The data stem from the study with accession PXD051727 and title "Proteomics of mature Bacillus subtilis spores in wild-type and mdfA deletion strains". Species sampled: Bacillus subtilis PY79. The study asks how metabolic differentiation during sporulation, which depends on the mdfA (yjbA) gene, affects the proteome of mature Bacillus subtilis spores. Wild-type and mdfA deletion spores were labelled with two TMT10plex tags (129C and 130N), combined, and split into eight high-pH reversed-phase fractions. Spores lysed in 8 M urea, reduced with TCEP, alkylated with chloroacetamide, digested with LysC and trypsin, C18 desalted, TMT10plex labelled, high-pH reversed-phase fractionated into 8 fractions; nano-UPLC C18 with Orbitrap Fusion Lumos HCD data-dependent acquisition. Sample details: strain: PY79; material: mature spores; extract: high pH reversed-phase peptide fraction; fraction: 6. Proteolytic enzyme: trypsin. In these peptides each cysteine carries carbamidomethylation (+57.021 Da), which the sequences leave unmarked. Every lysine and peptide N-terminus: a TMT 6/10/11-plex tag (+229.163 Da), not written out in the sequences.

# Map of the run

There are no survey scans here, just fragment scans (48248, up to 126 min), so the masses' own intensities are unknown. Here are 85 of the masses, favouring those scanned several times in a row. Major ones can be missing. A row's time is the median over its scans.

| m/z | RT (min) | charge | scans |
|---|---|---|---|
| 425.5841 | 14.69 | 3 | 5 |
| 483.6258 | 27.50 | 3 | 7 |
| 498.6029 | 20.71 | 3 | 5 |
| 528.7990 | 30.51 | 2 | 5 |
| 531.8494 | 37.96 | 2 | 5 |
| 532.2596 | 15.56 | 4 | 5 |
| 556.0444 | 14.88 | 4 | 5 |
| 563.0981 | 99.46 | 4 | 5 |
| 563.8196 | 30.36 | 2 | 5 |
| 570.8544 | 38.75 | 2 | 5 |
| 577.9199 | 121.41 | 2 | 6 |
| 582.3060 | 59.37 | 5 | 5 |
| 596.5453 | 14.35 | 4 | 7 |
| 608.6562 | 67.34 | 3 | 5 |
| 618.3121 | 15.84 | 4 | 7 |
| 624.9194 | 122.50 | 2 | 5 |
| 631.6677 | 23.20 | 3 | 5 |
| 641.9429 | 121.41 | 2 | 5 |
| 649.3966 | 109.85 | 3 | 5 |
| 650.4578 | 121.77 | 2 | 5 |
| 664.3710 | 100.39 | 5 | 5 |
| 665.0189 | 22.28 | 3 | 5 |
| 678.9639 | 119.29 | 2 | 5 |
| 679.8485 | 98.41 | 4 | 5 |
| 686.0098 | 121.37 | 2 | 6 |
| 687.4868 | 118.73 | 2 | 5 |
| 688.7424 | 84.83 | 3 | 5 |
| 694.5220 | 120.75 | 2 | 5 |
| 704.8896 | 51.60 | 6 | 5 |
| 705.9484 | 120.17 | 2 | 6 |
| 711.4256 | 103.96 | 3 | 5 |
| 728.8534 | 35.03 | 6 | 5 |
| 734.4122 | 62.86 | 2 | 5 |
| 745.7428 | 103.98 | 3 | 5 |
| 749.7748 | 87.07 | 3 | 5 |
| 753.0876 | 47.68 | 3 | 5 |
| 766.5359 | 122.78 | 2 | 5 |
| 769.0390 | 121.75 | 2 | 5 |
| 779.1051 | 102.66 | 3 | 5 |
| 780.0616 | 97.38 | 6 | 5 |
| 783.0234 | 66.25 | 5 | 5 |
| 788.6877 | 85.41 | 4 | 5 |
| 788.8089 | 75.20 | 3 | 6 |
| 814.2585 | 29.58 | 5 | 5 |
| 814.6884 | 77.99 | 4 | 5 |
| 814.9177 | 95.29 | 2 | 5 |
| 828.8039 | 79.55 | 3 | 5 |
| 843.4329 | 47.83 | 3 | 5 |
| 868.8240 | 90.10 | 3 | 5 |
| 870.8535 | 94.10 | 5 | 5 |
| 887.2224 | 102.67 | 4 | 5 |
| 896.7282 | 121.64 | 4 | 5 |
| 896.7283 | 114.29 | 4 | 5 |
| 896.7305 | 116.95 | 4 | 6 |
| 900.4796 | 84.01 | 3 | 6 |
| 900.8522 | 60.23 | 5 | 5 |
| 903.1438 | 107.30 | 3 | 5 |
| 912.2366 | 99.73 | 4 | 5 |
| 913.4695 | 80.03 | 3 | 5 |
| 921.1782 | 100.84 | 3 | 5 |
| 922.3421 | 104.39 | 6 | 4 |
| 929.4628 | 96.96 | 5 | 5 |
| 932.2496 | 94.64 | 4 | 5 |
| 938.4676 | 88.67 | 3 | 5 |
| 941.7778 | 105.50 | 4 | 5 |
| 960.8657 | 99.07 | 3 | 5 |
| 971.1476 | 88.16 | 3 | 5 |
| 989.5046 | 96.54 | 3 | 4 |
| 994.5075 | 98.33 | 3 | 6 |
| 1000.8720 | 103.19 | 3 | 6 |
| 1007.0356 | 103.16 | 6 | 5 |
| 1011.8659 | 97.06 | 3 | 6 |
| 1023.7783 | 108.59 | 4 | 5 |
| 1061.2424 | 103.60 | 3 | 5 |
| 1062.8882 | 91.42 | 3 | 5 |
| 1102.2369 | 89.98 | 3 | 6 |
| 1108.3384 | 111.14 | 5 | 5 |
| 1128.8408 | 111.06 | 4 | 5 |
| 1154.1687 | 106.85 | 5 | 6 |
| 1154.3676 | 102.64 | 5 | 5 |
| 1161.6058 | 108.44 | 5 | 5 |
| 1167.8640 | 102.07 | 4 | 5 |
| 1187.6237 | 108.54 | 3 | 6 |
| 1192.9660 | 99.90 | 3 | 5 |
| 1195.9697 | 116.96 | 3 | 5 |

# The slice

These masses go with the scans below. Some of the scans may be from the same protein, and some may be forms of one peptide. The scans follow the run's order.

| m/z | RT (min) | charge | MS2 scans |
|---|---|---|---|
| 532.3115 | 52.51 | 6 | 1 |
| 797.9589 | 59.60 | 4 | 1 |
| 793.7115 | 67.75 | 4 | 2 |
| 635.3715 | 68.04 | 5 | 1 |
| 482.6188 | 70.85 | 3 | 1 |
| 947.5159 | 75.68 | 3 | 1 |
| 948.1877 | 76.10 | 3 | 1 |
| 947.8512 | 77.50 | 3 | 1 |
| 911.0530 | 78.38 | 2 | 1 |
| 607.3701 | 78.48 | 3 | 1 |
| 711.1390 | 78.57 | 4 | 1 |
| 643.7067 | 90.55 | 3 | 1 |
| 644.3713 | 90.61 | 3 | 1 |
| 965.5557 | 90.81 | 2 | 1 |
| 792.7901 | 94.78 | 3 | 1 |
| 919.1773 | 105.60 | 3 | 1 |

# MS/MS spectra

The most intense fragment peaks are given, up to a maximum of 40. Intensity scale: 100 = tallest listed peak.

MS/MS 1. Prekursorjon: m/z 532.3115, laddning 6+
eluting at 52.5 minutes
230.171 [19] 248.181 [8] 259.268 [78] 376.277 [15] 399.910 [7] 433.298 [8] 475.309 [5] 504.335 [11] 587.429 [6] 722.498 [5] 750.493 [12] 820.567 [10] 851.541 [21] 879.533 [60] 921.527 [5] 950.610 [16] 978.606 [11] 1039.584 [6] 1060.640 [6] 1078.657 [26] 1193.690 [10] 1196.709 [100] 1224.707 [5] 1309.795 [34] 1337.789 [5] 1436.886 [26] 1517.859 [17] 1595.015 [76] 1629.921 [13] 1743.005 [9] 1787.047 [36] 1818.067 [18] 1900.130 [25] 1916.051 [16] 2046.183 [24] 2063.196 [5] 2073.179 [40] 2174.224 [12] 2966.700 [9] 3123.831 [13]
Candidates, best first:
1) KYEVM[+15.9949]YIIRPNIDEESKK as its M+1 isotope (prob. 0.99)
From: Small ribosomal subunit protein bS6 (rpsF, P21468)
Explained peaks: tag ion = 230.171, y1+ = 376.277, y4++ = 475.309, b1+ = 587.429, a2+ = 722.498, b2+ = 750.493, y3+ = 820.567, a3+ = 851.541, b3+ = 879.533, a4+ = 950.610, b4+ = 978.606, y5-H2O+ = 1060.640, y5+ = 1078.657, y6+ = 1193.690, b6-CH4SO+ = 1224.707, b7-CH4SO+ = 1337.789, y9+ = 1517.859, y11+ = 1787.047, b11-CH4SO+ = 1818.067, y12+ = 1900.130, y13-NH3+ = 2046.183, y13+ = 2063.196

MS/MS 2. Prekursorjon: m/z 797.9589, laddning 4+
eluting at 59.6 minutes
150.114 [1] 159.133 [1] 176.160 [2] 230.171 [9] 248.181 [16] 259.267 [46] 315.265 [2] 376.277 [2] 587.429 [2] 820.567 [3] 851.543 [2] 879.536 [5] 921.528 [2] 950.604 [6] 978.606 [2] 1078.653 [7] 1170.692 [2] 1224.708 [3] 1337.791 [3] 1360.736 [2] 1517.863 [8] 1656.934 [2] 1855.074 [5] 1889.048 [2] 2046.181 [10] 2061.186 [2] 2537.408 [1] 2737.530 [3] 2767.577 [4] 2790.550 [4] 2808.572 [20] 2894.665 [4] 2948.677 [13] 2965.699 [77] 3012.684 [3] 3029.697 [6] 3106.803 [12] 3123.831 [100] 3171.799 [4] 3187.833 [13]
Candidates, best first:
1) KYEVM[+15.9949]YIIRPNIDEESKK as its M+1 isotope (prob. 0.90)
From: Small ribosomal subunit protein bS6 (rpsF, P21468)
Explained peaks: tag ion = 230.171, y1+ = 376.277, b1+ = 587.429, y3+ = 820.567, a3+ = 851.543, b3+ = 879.536, a4+ = 950.604, b4+ = 978.606, y5+ = 1078.653, b6-CH4SO+ = 1224.708, b7-CH4SO+ = 1337.791, y9+ = 1517.863, y10-NH3+ = 1656.934, y13-NH3+ = 2046.181, y17-CH4SO+ = 2537.408, precursor+ = 3187.833

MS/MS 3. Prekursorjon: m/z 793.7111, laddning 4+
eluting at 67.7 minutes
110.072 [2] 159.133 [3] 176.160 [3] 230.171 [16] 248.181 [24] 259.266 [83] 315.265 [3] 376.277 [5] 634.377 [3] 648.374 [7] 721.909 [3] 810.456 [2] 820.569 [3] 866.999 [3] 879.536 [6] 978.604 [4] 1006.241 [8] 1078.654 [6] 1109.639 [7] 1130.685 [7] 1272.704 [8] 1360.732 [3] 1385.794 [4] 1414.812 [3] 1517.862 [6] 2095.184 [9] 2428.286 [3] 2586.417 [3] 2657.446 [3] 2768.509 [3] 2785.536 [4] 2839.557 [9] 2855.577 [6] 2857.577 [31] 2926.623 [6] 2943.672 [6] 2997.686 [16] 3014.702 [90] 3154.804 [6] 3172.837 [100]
Candidates, best first:
1) KYEVMYIIRPNIDEESKK (prob. 0.90)
From: Small ribosomal subunit protein bS6 (rpsF, P21468)
Explained peaks: tag ion = 230.171, y1+ = 376.277, y3+ = 820.569, b3+ = 879.536, b4+ = 978.604, y5+ = 1078.654, b5+ = 1109.639, b6+ = 1272.704, b7+ = 1385.794, y9+ = 1517.862

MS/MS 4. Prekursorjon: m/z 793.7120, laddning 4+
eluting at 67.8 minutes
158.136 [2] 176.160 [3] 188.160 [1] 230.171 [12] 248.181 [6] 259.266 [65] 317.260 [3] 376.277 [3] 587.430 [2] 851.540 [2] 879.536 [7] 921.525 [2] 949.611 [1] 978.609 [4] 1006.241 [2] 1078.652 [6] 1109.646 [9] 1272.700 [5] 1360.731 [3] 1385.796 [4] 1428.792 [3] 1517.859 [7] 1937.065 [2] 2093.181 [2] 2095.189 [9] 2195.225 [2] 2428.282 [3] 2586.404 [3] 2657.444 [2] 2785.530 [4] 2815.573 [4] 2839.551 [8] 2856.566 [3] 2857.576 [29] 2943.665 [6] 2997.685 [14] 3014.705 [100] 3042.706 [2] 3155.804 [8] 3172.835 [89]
Same precursor as scan 3 and at about the same time. The peaks in common include that scan's b3+, b4+, b5+, b6+, b7+, y1+, y5+ and y9+.
Candidates, best first:
1) KYEVMYIIRPNIDEESKK (prob. 0.90)
From: Small ribosomal subunit protein bS6 (rpsF, P21468)
Explained peaks: tag ion = 230.171, y1+ = 376.277, b1+ = 587.430, a3+ = 851.540, b3+ = 879.536, y4+ = 949.611, b4+ = 978.609, y5+ = 1078.652, b5+ = 1109.646, b6+ = 1272.700, b7+ = 1385.796, y9+ = 1517.859

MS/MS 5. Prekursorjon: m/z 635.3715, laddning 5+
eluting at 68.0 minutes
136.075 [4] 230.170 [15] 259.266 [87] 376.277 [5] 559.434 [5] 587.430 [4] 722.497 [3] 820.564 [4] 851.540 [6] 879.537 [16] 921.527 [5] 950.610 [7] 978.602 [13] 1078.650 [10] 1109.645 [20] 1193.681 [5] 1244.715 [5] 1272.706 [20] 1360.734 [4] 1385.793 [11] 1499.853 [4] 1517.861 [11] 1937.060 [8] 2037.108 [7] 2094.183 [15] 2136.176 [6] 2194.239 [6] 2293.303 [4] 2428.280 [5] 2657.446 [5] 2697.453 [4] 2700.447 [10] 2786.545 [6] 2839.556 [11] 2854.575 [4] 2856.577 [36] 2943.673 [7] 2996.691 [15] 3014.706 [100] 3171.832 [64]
Candidates, best first:
1) KYEVMYIIRPNIDEESKK as its M+1 isotope (prob. 0.99)
From: Small ribosomal subunit protein bS6 (rpsF, P21468)
Explained peaks: immonium Y = 136.075, tag ion = 230.170, y1+ = 376.277, a1+ = 559.434, b1+ = 587.430, a2+ = 722.497, y3+ = 820.564, a3+ = 851.540, b3+ = 879.537, a4+ = 950.610, b4+ = 978.602, y5+ = 1078.650, b5+ = 1109.645, y6+ = 1193.681, a6+ = 1244.715, b6+ = 1272.706, b7+ = 1385.793, y9-H2O+ = 1499.853, y9+ = 1517.861, b13+ = 2094.183, y14+ = 2194.239, y15+ = 2293.303, precursor+ = 3171.832

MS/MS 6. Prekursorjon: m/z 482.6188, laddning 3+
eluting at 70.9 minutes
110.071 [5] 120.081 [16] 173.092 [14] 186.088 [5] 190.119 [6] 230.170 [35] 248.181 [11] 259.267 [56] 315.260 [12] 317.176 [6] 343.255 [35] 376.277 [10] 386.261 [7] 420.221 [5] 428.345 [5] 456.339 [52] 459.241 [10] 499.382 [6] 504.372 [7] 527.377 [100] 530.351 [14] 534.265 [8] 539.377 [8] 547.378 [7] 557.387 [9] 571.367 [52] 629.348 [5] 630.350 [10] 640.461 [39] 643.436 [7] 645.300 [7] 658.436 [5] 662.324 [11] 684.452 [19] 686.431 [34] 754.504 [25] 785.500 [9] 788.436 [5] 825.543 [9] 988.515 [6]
Candidates, best first:
1) ILDLVQNASSR as its M+1 isotope (prob. 0.99)
From: Cadmium, zinc and cobalt-transporting ATPase (cadA, O32219)
Explained peaks: tag ion = 230.170, a1+ = 315.260, b1+ = 343.255, y4+ = 420.221, a2+ = 428.345, b2+ = 456.339, y5+ = 534.265, b3+ = 571.367, y6-NH3+ = 645.300, y6+ = 662.324, b4+ = 684.452

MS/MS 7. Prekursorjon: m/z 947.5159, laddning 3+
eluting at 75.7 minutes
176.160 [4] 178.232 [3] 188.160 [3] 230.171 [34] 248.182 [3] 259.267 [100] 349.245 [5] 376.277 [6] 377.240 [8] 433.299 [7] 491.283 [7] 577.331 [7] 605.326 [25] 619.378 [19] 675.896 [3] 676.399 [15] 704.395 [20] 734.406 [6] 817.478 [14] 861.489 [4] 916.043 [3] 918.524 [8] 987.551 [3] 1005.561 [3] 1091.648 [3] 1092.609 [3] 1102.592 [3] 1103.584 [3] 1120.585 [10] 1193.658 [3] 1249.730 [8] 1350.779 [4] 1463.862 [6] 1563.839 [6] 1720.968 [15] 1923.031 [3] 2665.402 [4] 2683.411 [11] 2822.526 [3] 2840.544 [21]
Candidates, best first:
1) FNNVLTSN[+0.9840]GAEITGTKDWGK (prob. 0.99)
From: Small ribosomal subunit protein bS6 (rpsF, P21468)
Explained peaks: tag ion = 230.171, a1+ = 349.245, y1+ = 376.277, b1+ = 377.240, y2+ = 433.299, b2+ = 491.283, a3+ = 577.331, b3+ = 605.326, y3+ = 619.378, y8++ = 675.896, a4+ = 676.399, b4+ = 704.395, y4+ = 734.406, b5+ = 817.478, b6+ = 918.524, b7-H2O+ = 987.551, b7+ = 1005.561, b8+ = 1120.585, y7+ = 1249.730, y8+ = 1350.779, y9+ = 1463.862, y12+ = 1720.968, y14+ = 1923.031, precursor+ = 2840.544

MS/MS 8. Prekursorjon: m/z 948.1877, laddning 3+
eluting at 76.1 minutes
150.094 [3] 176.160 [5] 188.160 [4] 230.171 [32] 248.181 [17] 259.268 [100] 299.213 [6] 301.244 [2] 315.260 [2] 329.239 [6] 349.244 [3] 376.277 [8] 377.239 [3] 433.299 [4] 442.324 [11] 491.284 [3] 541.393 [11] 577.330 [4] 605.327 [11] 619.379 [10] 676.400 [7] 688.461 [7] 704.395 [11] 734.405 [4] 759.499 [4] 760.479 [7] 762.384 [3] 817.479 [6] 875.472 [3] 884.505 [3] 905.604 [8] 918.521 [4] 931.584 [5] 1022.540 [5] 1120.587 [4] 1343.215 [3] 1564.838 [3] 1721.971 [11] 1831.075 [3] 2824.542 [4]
Candidates, best first:
1) FNNVLTSN[+0.9840]GAEITGTKDWGK as its M+2 isotope (prob. 0.90)
From: Small ribosomal subunit protein bS6 (rpsF, P21468)
Explained peaks: tag ion = 230.171, a1+ = 349.244, y1+ = 376.277, b1+ = 377.239, y2+ = 433.299, b2+ = 491.284, a3+ = 577.330, b3+ = 605.327, y3+ = 619.379, a4+ = 676.400, b4+ = 704.395, y4+ = 734.405, b5+ = 817.479, b6+ = 918.521, b8+ = 1120.587

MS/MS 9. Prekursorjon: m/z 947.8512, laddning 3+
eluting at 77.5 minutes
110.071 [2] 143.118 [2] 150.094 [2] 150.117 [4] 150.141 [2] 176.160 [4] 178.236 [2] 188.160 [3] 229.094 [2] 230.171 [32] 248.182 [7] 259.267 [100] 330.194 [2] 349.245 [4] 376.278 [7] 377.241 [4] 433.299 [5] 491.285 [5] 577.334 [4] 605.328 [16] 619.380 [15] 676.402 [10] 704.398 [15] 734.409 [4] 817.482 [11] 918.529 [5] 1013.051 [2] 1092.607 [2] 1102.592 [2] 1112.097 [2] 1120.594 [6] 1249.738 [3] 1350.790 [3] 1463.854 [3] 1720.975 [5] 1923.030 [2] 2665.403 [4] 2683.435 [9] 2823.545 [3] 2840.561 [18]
Candidates, best first:
1) FNNVLTSN[+0.9840]GAEITGTKDWGK as its M+1 isotope (prob. 0.90)
From: Small ribosomal subunit protein bS6 (rpsF, P21468)
Explained peaks: tag ion = 230.171, a1+ = 349.245, y1+ = 376.278, b1+ = 377.241, y2+ = 433.299, b2+ = 491.285, a3+ = 577.334, b3+ = 605.328, y3+ = 619.380, a4+ = 676.402, b4+ = 704.398, y4+ = 734.409, b5+ = 817.482, b6+ = 918.529, b8+ = 1120.594, y7+ = 1249.738, y8+ = 1350.790, y12+ = 1720.975, y14+ = 1923.030, precursor+ = 2840.561

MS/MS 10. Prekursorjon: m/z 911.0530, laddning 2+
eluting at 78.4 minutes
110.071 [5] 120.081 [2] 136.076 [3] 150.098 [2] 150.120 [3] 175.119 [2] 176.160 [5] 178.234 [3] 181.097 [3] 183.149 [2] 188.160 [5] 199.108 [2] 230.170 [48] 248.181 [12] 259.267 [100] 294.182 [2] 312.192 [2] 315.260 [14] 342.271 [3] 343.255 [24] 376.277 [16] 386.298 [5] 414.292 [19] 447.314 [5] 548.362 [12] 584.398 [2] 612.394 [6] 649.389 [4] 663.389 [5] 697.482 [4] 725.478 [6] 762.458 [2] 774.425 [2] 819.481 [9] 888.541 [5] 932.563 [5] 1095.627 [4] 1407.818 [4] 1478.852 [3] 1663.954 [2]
Candidates, best first:
1) IAPTIYLGVDTAK as its M+1 isotope (prob. 0.99)
From: Petrobactin-binding protein YclQ (yclQ, P94421)
Explained peaks: immonium Y = 136.076, tag ion = 230.170, internal PTI-H2O = 294.182, internal PTI = 312.192, a1+ = 315.260, b1+ = 343.255, y1+ = 376.277, a2+ = 386.298, b2+ = 414.292, y2+ = 447.314, y3+ = 548.362, a4+ = 584.398, b4+ = 612.394, y4+ = 663.389, a5+ = 697.482, b5+ = 725.478, y5+ = 762.458, y6+ = 819.481, b6+ = 888.541, y7+ = 932.563, y8+ = 1095.627

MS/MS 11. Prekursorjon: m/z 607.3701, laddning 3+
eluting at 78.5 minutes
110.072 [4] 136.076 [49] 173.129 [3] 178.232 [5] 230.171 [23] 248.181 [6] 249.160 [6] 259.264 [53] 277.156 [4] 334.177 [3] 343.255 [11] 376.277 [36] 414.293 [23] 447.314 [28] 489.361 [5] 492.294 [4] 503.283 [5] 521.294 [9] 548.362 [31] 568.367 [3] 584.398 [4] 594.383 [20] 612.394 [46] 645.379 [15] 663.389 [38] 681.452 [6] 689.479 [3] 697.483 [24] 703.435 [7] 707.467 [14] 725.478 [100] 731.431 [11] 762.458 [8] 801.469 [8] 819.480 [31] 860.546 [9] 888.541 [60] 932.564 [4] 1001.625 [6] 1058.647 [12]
Candidates, best first:
1) IAPTIYLGVDTAK (prob. 0.99)
From: Petrobactin-binding protein YclQ (yclQ, P94421)
Explained peaks: immonium Y = 136.076, tag ion = 230.171, internal IY-CO = 249.160, internal IY = 277.156, internal YLG = 334.177, b1+ = 343.255, y1+ = 376.277, b2+ = 414.293, y2+ = 447.314, y3+ = 548.362, a4+ = 584.398, b4-H2O+ = 594.383, b4+ = 612.394, y4-H2O+ = 645.379, y4+ = 663.389, a5+ = 697.483, b5-H2O+ = 707.467, b5+ = 725.478, y5+ = 762.458, y6-H2O+ = 801.469, y6+ = 819.480, a6+ = 860.546, b6+ = 888.541, y7+ = 932.564, b7+ = 1001.625, b8+ = 1058.647

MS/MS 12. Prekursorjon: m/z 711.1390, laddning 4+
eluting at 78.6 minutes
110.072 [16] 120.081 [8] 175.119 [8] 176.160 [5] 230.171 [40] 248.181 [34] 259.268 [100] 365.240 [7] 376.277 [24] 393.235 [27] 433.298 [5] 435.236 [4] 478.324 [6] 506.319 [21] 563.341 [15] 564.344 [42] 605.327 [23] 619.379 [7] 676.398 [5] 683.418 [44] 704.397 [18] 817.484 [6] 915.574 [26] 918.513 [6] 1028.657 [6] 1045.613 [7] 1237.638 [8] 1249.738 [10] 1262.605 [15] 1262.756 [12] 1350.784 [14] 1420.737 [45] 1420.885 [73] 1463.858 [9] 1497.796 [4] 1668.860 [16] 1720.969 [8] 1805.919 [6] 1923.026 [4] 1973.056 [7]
Candidates, best first:
1) FNNVLTSN[+0.9840]GAEITGTKDWGK as its M+1 isotope (prob. 0.90)
From: Small ribosomal subunit protein bS6 (rpsF, P21468)
Explained peaks: immonium F = 120.081, tag ion = 230.171, y1+ = 376.277, y2+ = 433.298, b3+ = 605.327, y3+ = 619.379, a4+ = 676.398, b4+ = 704.397, b5+ = 817.484, y7+ = 1249.738, y8+ = 1350.784, y9+ = 1463.858, y12+ = 1720.969, y14+ = 1923.026

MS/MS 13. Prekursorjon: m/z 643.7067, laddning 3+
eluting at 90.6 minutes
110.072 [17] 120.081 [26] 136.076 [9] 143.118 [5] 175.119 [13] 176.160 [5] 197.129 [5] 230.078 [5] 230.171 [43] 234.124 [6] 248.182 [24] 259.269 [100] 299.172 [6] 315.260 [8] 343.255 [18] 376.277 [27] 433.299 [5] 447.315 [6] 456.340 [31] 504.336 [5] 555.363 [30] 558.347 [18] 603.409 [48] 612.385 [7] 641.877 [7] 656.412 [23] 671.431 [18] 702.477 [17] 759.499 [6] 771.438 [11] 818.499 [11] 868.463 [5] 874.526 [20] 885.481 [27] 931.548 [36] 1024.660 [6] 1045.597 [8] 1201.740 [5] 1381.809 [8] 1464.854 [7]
Candidates, best first:
1) LIFVGDGINDTPVLAR (prob. 0.99)
From: Cadmium, zinc and cobalt-transporting ATPase (cadA, O32219)
Explained peaks: immonium F = 120.081, y1+ = 175.119, internal PV = 197.129, internal ND = 230.078, tag ion = 230.171, a1+ = 315.260, b1+ = 343.255, b2+ = 456.340, y5+ = 555.363, b3+ = 603.409, y6+ = 656.412, b4+ = 702.477, b5+ = 759.499, y7+ = 771.438, y8-NH3+ = 868.463, b6+ = 874.526, y8+ = 885.481, b7+ = 931.548

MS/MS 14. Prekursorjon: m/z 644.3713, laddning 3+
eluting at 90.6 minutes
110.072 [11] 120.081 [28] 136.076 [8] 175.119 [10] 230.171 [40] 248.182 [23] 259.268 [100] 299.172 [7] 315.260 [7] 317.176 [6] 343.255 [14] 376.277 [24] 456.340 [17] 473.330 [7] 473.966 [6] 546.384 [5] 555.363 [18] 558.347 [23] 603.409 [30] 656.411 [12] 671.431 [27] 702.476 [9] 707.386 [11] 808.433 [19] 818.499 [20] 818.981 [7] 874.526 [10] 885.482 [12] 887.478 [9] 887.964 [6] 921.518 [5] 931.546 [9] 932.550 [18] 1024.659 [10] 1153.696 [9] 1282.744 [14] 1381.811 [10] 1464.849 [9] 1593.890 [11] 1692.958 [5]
Candidates, best first:
1) LIFVGDGINDTPVLAR as its M+2 isotope (prob. 0.99)
From: Cadmium, zinc and cobalt-transporting ATPase (cadA, O32219)
Explained peaks: immonium F = 120.081, y1+ = 175.119, tag ion = 230.171, a1+ = 315.260, b1+ = 343.255, b2+ = 456.340, y5+ = 555.363, b3+ = 603.409, y6+ = 656.411, b4+ = 702.476, b6+ = 874.526, y8+ = 885.482, b7+ = 931.546, b7+ isotope = 932.550

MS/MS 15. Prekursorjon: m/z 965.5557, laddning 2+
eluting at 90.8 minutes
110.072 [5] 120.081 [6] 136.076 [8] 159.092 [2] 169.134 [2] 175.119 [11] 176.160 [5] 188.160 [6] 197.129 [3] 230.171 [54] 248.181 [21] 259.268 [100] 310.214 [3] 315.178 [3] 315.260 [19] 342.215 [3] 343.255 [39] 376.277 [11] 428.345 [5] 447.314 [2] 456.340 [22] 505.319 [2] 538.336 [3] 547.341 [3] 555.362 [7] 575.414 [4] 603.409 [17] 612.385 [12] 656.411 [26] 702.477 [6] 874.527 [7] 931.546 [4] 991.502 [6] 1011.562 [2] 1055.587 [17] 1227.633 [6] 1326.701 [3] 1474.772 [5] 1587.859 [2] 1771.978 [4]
Candidates, best first:
1) LIFVGDGINDTPVLAR as its M+1 isotope (prob. 0.99)
From: Cadmium, zinc and cobalt-transporting ATPase (cadA, O32219)
Explained peaks: immonium F = 120.081, internal PV-CO = 169.134, y1+ = 175.119, internal PV = 197.129, tag ion = 230.171, internal PVL = 310.214, a1+ = 315.260, y3-NH3+ = 342.215, b1+ = 343.255, a2+ = 428.345, b2+ = 456.340, y5-NH3+ = 538.336, y5+ = 555.362, a3+ = 575.414, b3+ = 603.409, y6+ = 656.411, b4+ = 702.477, b6+ = 874.527, b7+ = 931.546, y10+ = 1055.587, y12+ = 1227.633, y13+ = 1326.701

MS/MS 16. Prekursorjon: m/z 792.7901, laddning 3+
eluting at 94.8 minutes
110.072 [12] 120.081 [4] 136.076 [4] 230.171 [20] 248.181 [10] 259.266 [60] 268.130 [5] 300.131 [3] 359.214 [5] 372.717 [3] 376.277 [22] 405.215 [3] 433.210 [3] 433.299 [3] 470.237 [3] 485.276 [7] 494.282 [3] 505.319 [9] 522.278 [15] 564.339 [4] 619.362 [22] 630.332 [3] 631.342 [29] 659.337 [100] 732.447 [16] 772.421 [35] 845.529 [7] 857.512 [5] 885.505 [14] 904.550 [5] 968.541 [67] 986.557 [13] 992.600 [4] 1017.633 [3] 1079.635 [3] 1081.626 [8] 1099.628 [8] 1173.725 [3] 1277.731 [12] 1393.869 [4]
Candidates, best first:
1) EYHIITIPTSFLLNEK (prob. 0.99)
From: Sporulation thiol-disulfide oxidoreductase A (stoA, O31687)
Explained peaks: immonium H = 110.072, immonium F = 120.081, immonium Y = 136.076, tag ion = 230.171, b1+ = 359.214, y1+ = 376.277, internal PTSF = 433.210, a2+ = 494.282, y2+ = 505.319, b2+ = 522.278, y3+ = 619.362, a3+ = 631.342, b3+ = 659.337, y4+ = 732.447, b4+ = 772.421, y5+ = 845.529, a5+ = 857.512, b5+ = 885.505, b6-H2O+ = 968.541, b6+ = 986.557, y6+ = 992.600, y7+ = 1079.635, b7-H2O+ = 1081.626, b7+ = 1099.628, y9+ = 1277.731

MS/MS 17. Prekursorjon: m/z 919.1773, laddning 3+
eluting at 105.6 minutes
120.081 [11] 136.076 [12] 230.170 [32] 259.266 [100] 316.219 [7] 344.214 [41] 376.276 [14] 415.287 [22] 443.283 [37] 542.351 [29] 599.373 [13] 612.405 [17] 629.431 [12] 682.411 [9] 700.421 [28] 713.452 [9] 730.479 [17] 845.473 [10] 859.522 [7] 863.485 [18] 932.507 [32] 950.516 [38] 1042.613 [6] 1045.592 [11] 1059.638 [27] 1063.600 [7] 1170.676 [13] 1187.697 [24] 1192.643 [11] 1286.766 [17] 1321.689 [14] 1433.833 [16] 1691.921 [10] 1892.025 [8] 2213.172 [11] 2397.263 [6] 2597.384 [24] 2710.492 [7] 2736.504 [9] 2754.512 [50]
Candidates, best first: no confident match

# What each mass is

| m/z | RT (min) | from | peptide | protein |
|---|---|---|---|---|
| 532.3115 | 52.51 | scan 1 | KYEVM[+15.9949]YIIRPNIDEESKK as its M+1 isotope | rpsF |
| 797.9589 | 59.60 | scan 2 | KYEVM[+15.9949]YIIRPNIDEESKK as its M+1 isotope | rpsF |
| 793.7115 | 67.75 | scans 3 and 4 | KYEVMYIIRPNIDEESKK | rpsF |
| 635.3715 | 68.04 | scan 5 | KYEVMYIIRPNIDEESKK as its M+1 isotope | rpsF |
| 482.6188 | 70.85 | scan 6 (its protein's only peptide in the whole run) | ILDLVQNASSR as its M+1 isotope | cadA (rests on one peptide) |
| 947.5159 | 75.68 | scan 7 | FNNVLTSN[+0.9840]GAEITGTKDWGK | rpsF |
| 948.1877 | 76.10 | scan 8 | FNNVLTSN[+0.9840]GAEITGTKDWGK as its M+2 isotope | rpsF |
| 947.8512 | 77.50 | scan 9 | FNNVLTSN[+0.9840]GAEITGTKDWGK as its M+1 isotope | rpsF |
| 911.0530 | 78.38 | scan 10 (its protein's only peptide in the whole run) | IAPTIYLGVDTAK as its M+1 isotope | yclQ (rests on one peptide) |
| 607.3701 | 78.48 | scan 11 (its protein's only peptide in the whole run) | IAPTIYLGVDTAK | yclQ (rests on one peptide) |
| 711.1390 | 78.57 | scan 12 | FNNVLTSN[+0.9840]GAEITGTKDWGK as its M+1 isotope | rpsF |
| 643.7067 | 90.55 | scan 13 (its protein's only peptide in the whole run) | LIFVGDGINDTPVLAR | cadA (rests on one peptide) |
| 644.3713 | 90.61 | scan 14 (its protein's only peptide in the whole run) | LIFVGDGINDTPVLAR as its M+2 isotope | cadA (rests on one peptide) |
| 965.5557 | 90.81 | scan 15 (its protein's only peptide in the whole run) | LIFVGDGINDTPVLAR as its M+1 isotope | cadA (rests on one peptide) |
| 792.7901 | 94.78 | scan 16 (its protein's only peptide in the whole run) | EYHIITIPTSFLLNEK | stoA (rests on one peptide) |
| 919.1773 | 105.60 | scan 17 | unassigned | - |

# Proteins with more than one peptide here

- Scans 1, 2, 3, 4, 5, 7, 8, 9 and 12: 2 peptides of Small ribosomal subunit protein bS6 (rpsF, P21468). These scans cover residues 3-20 and 26-45 of its 95 residues.
- Scans 6, 13, 14 and 15: 2 peptides of Cadmium, zinc and cobalt-transporting ATPase (cadA, O32219). These scans cover residues 293-303 and 590-605 of its 702 residues.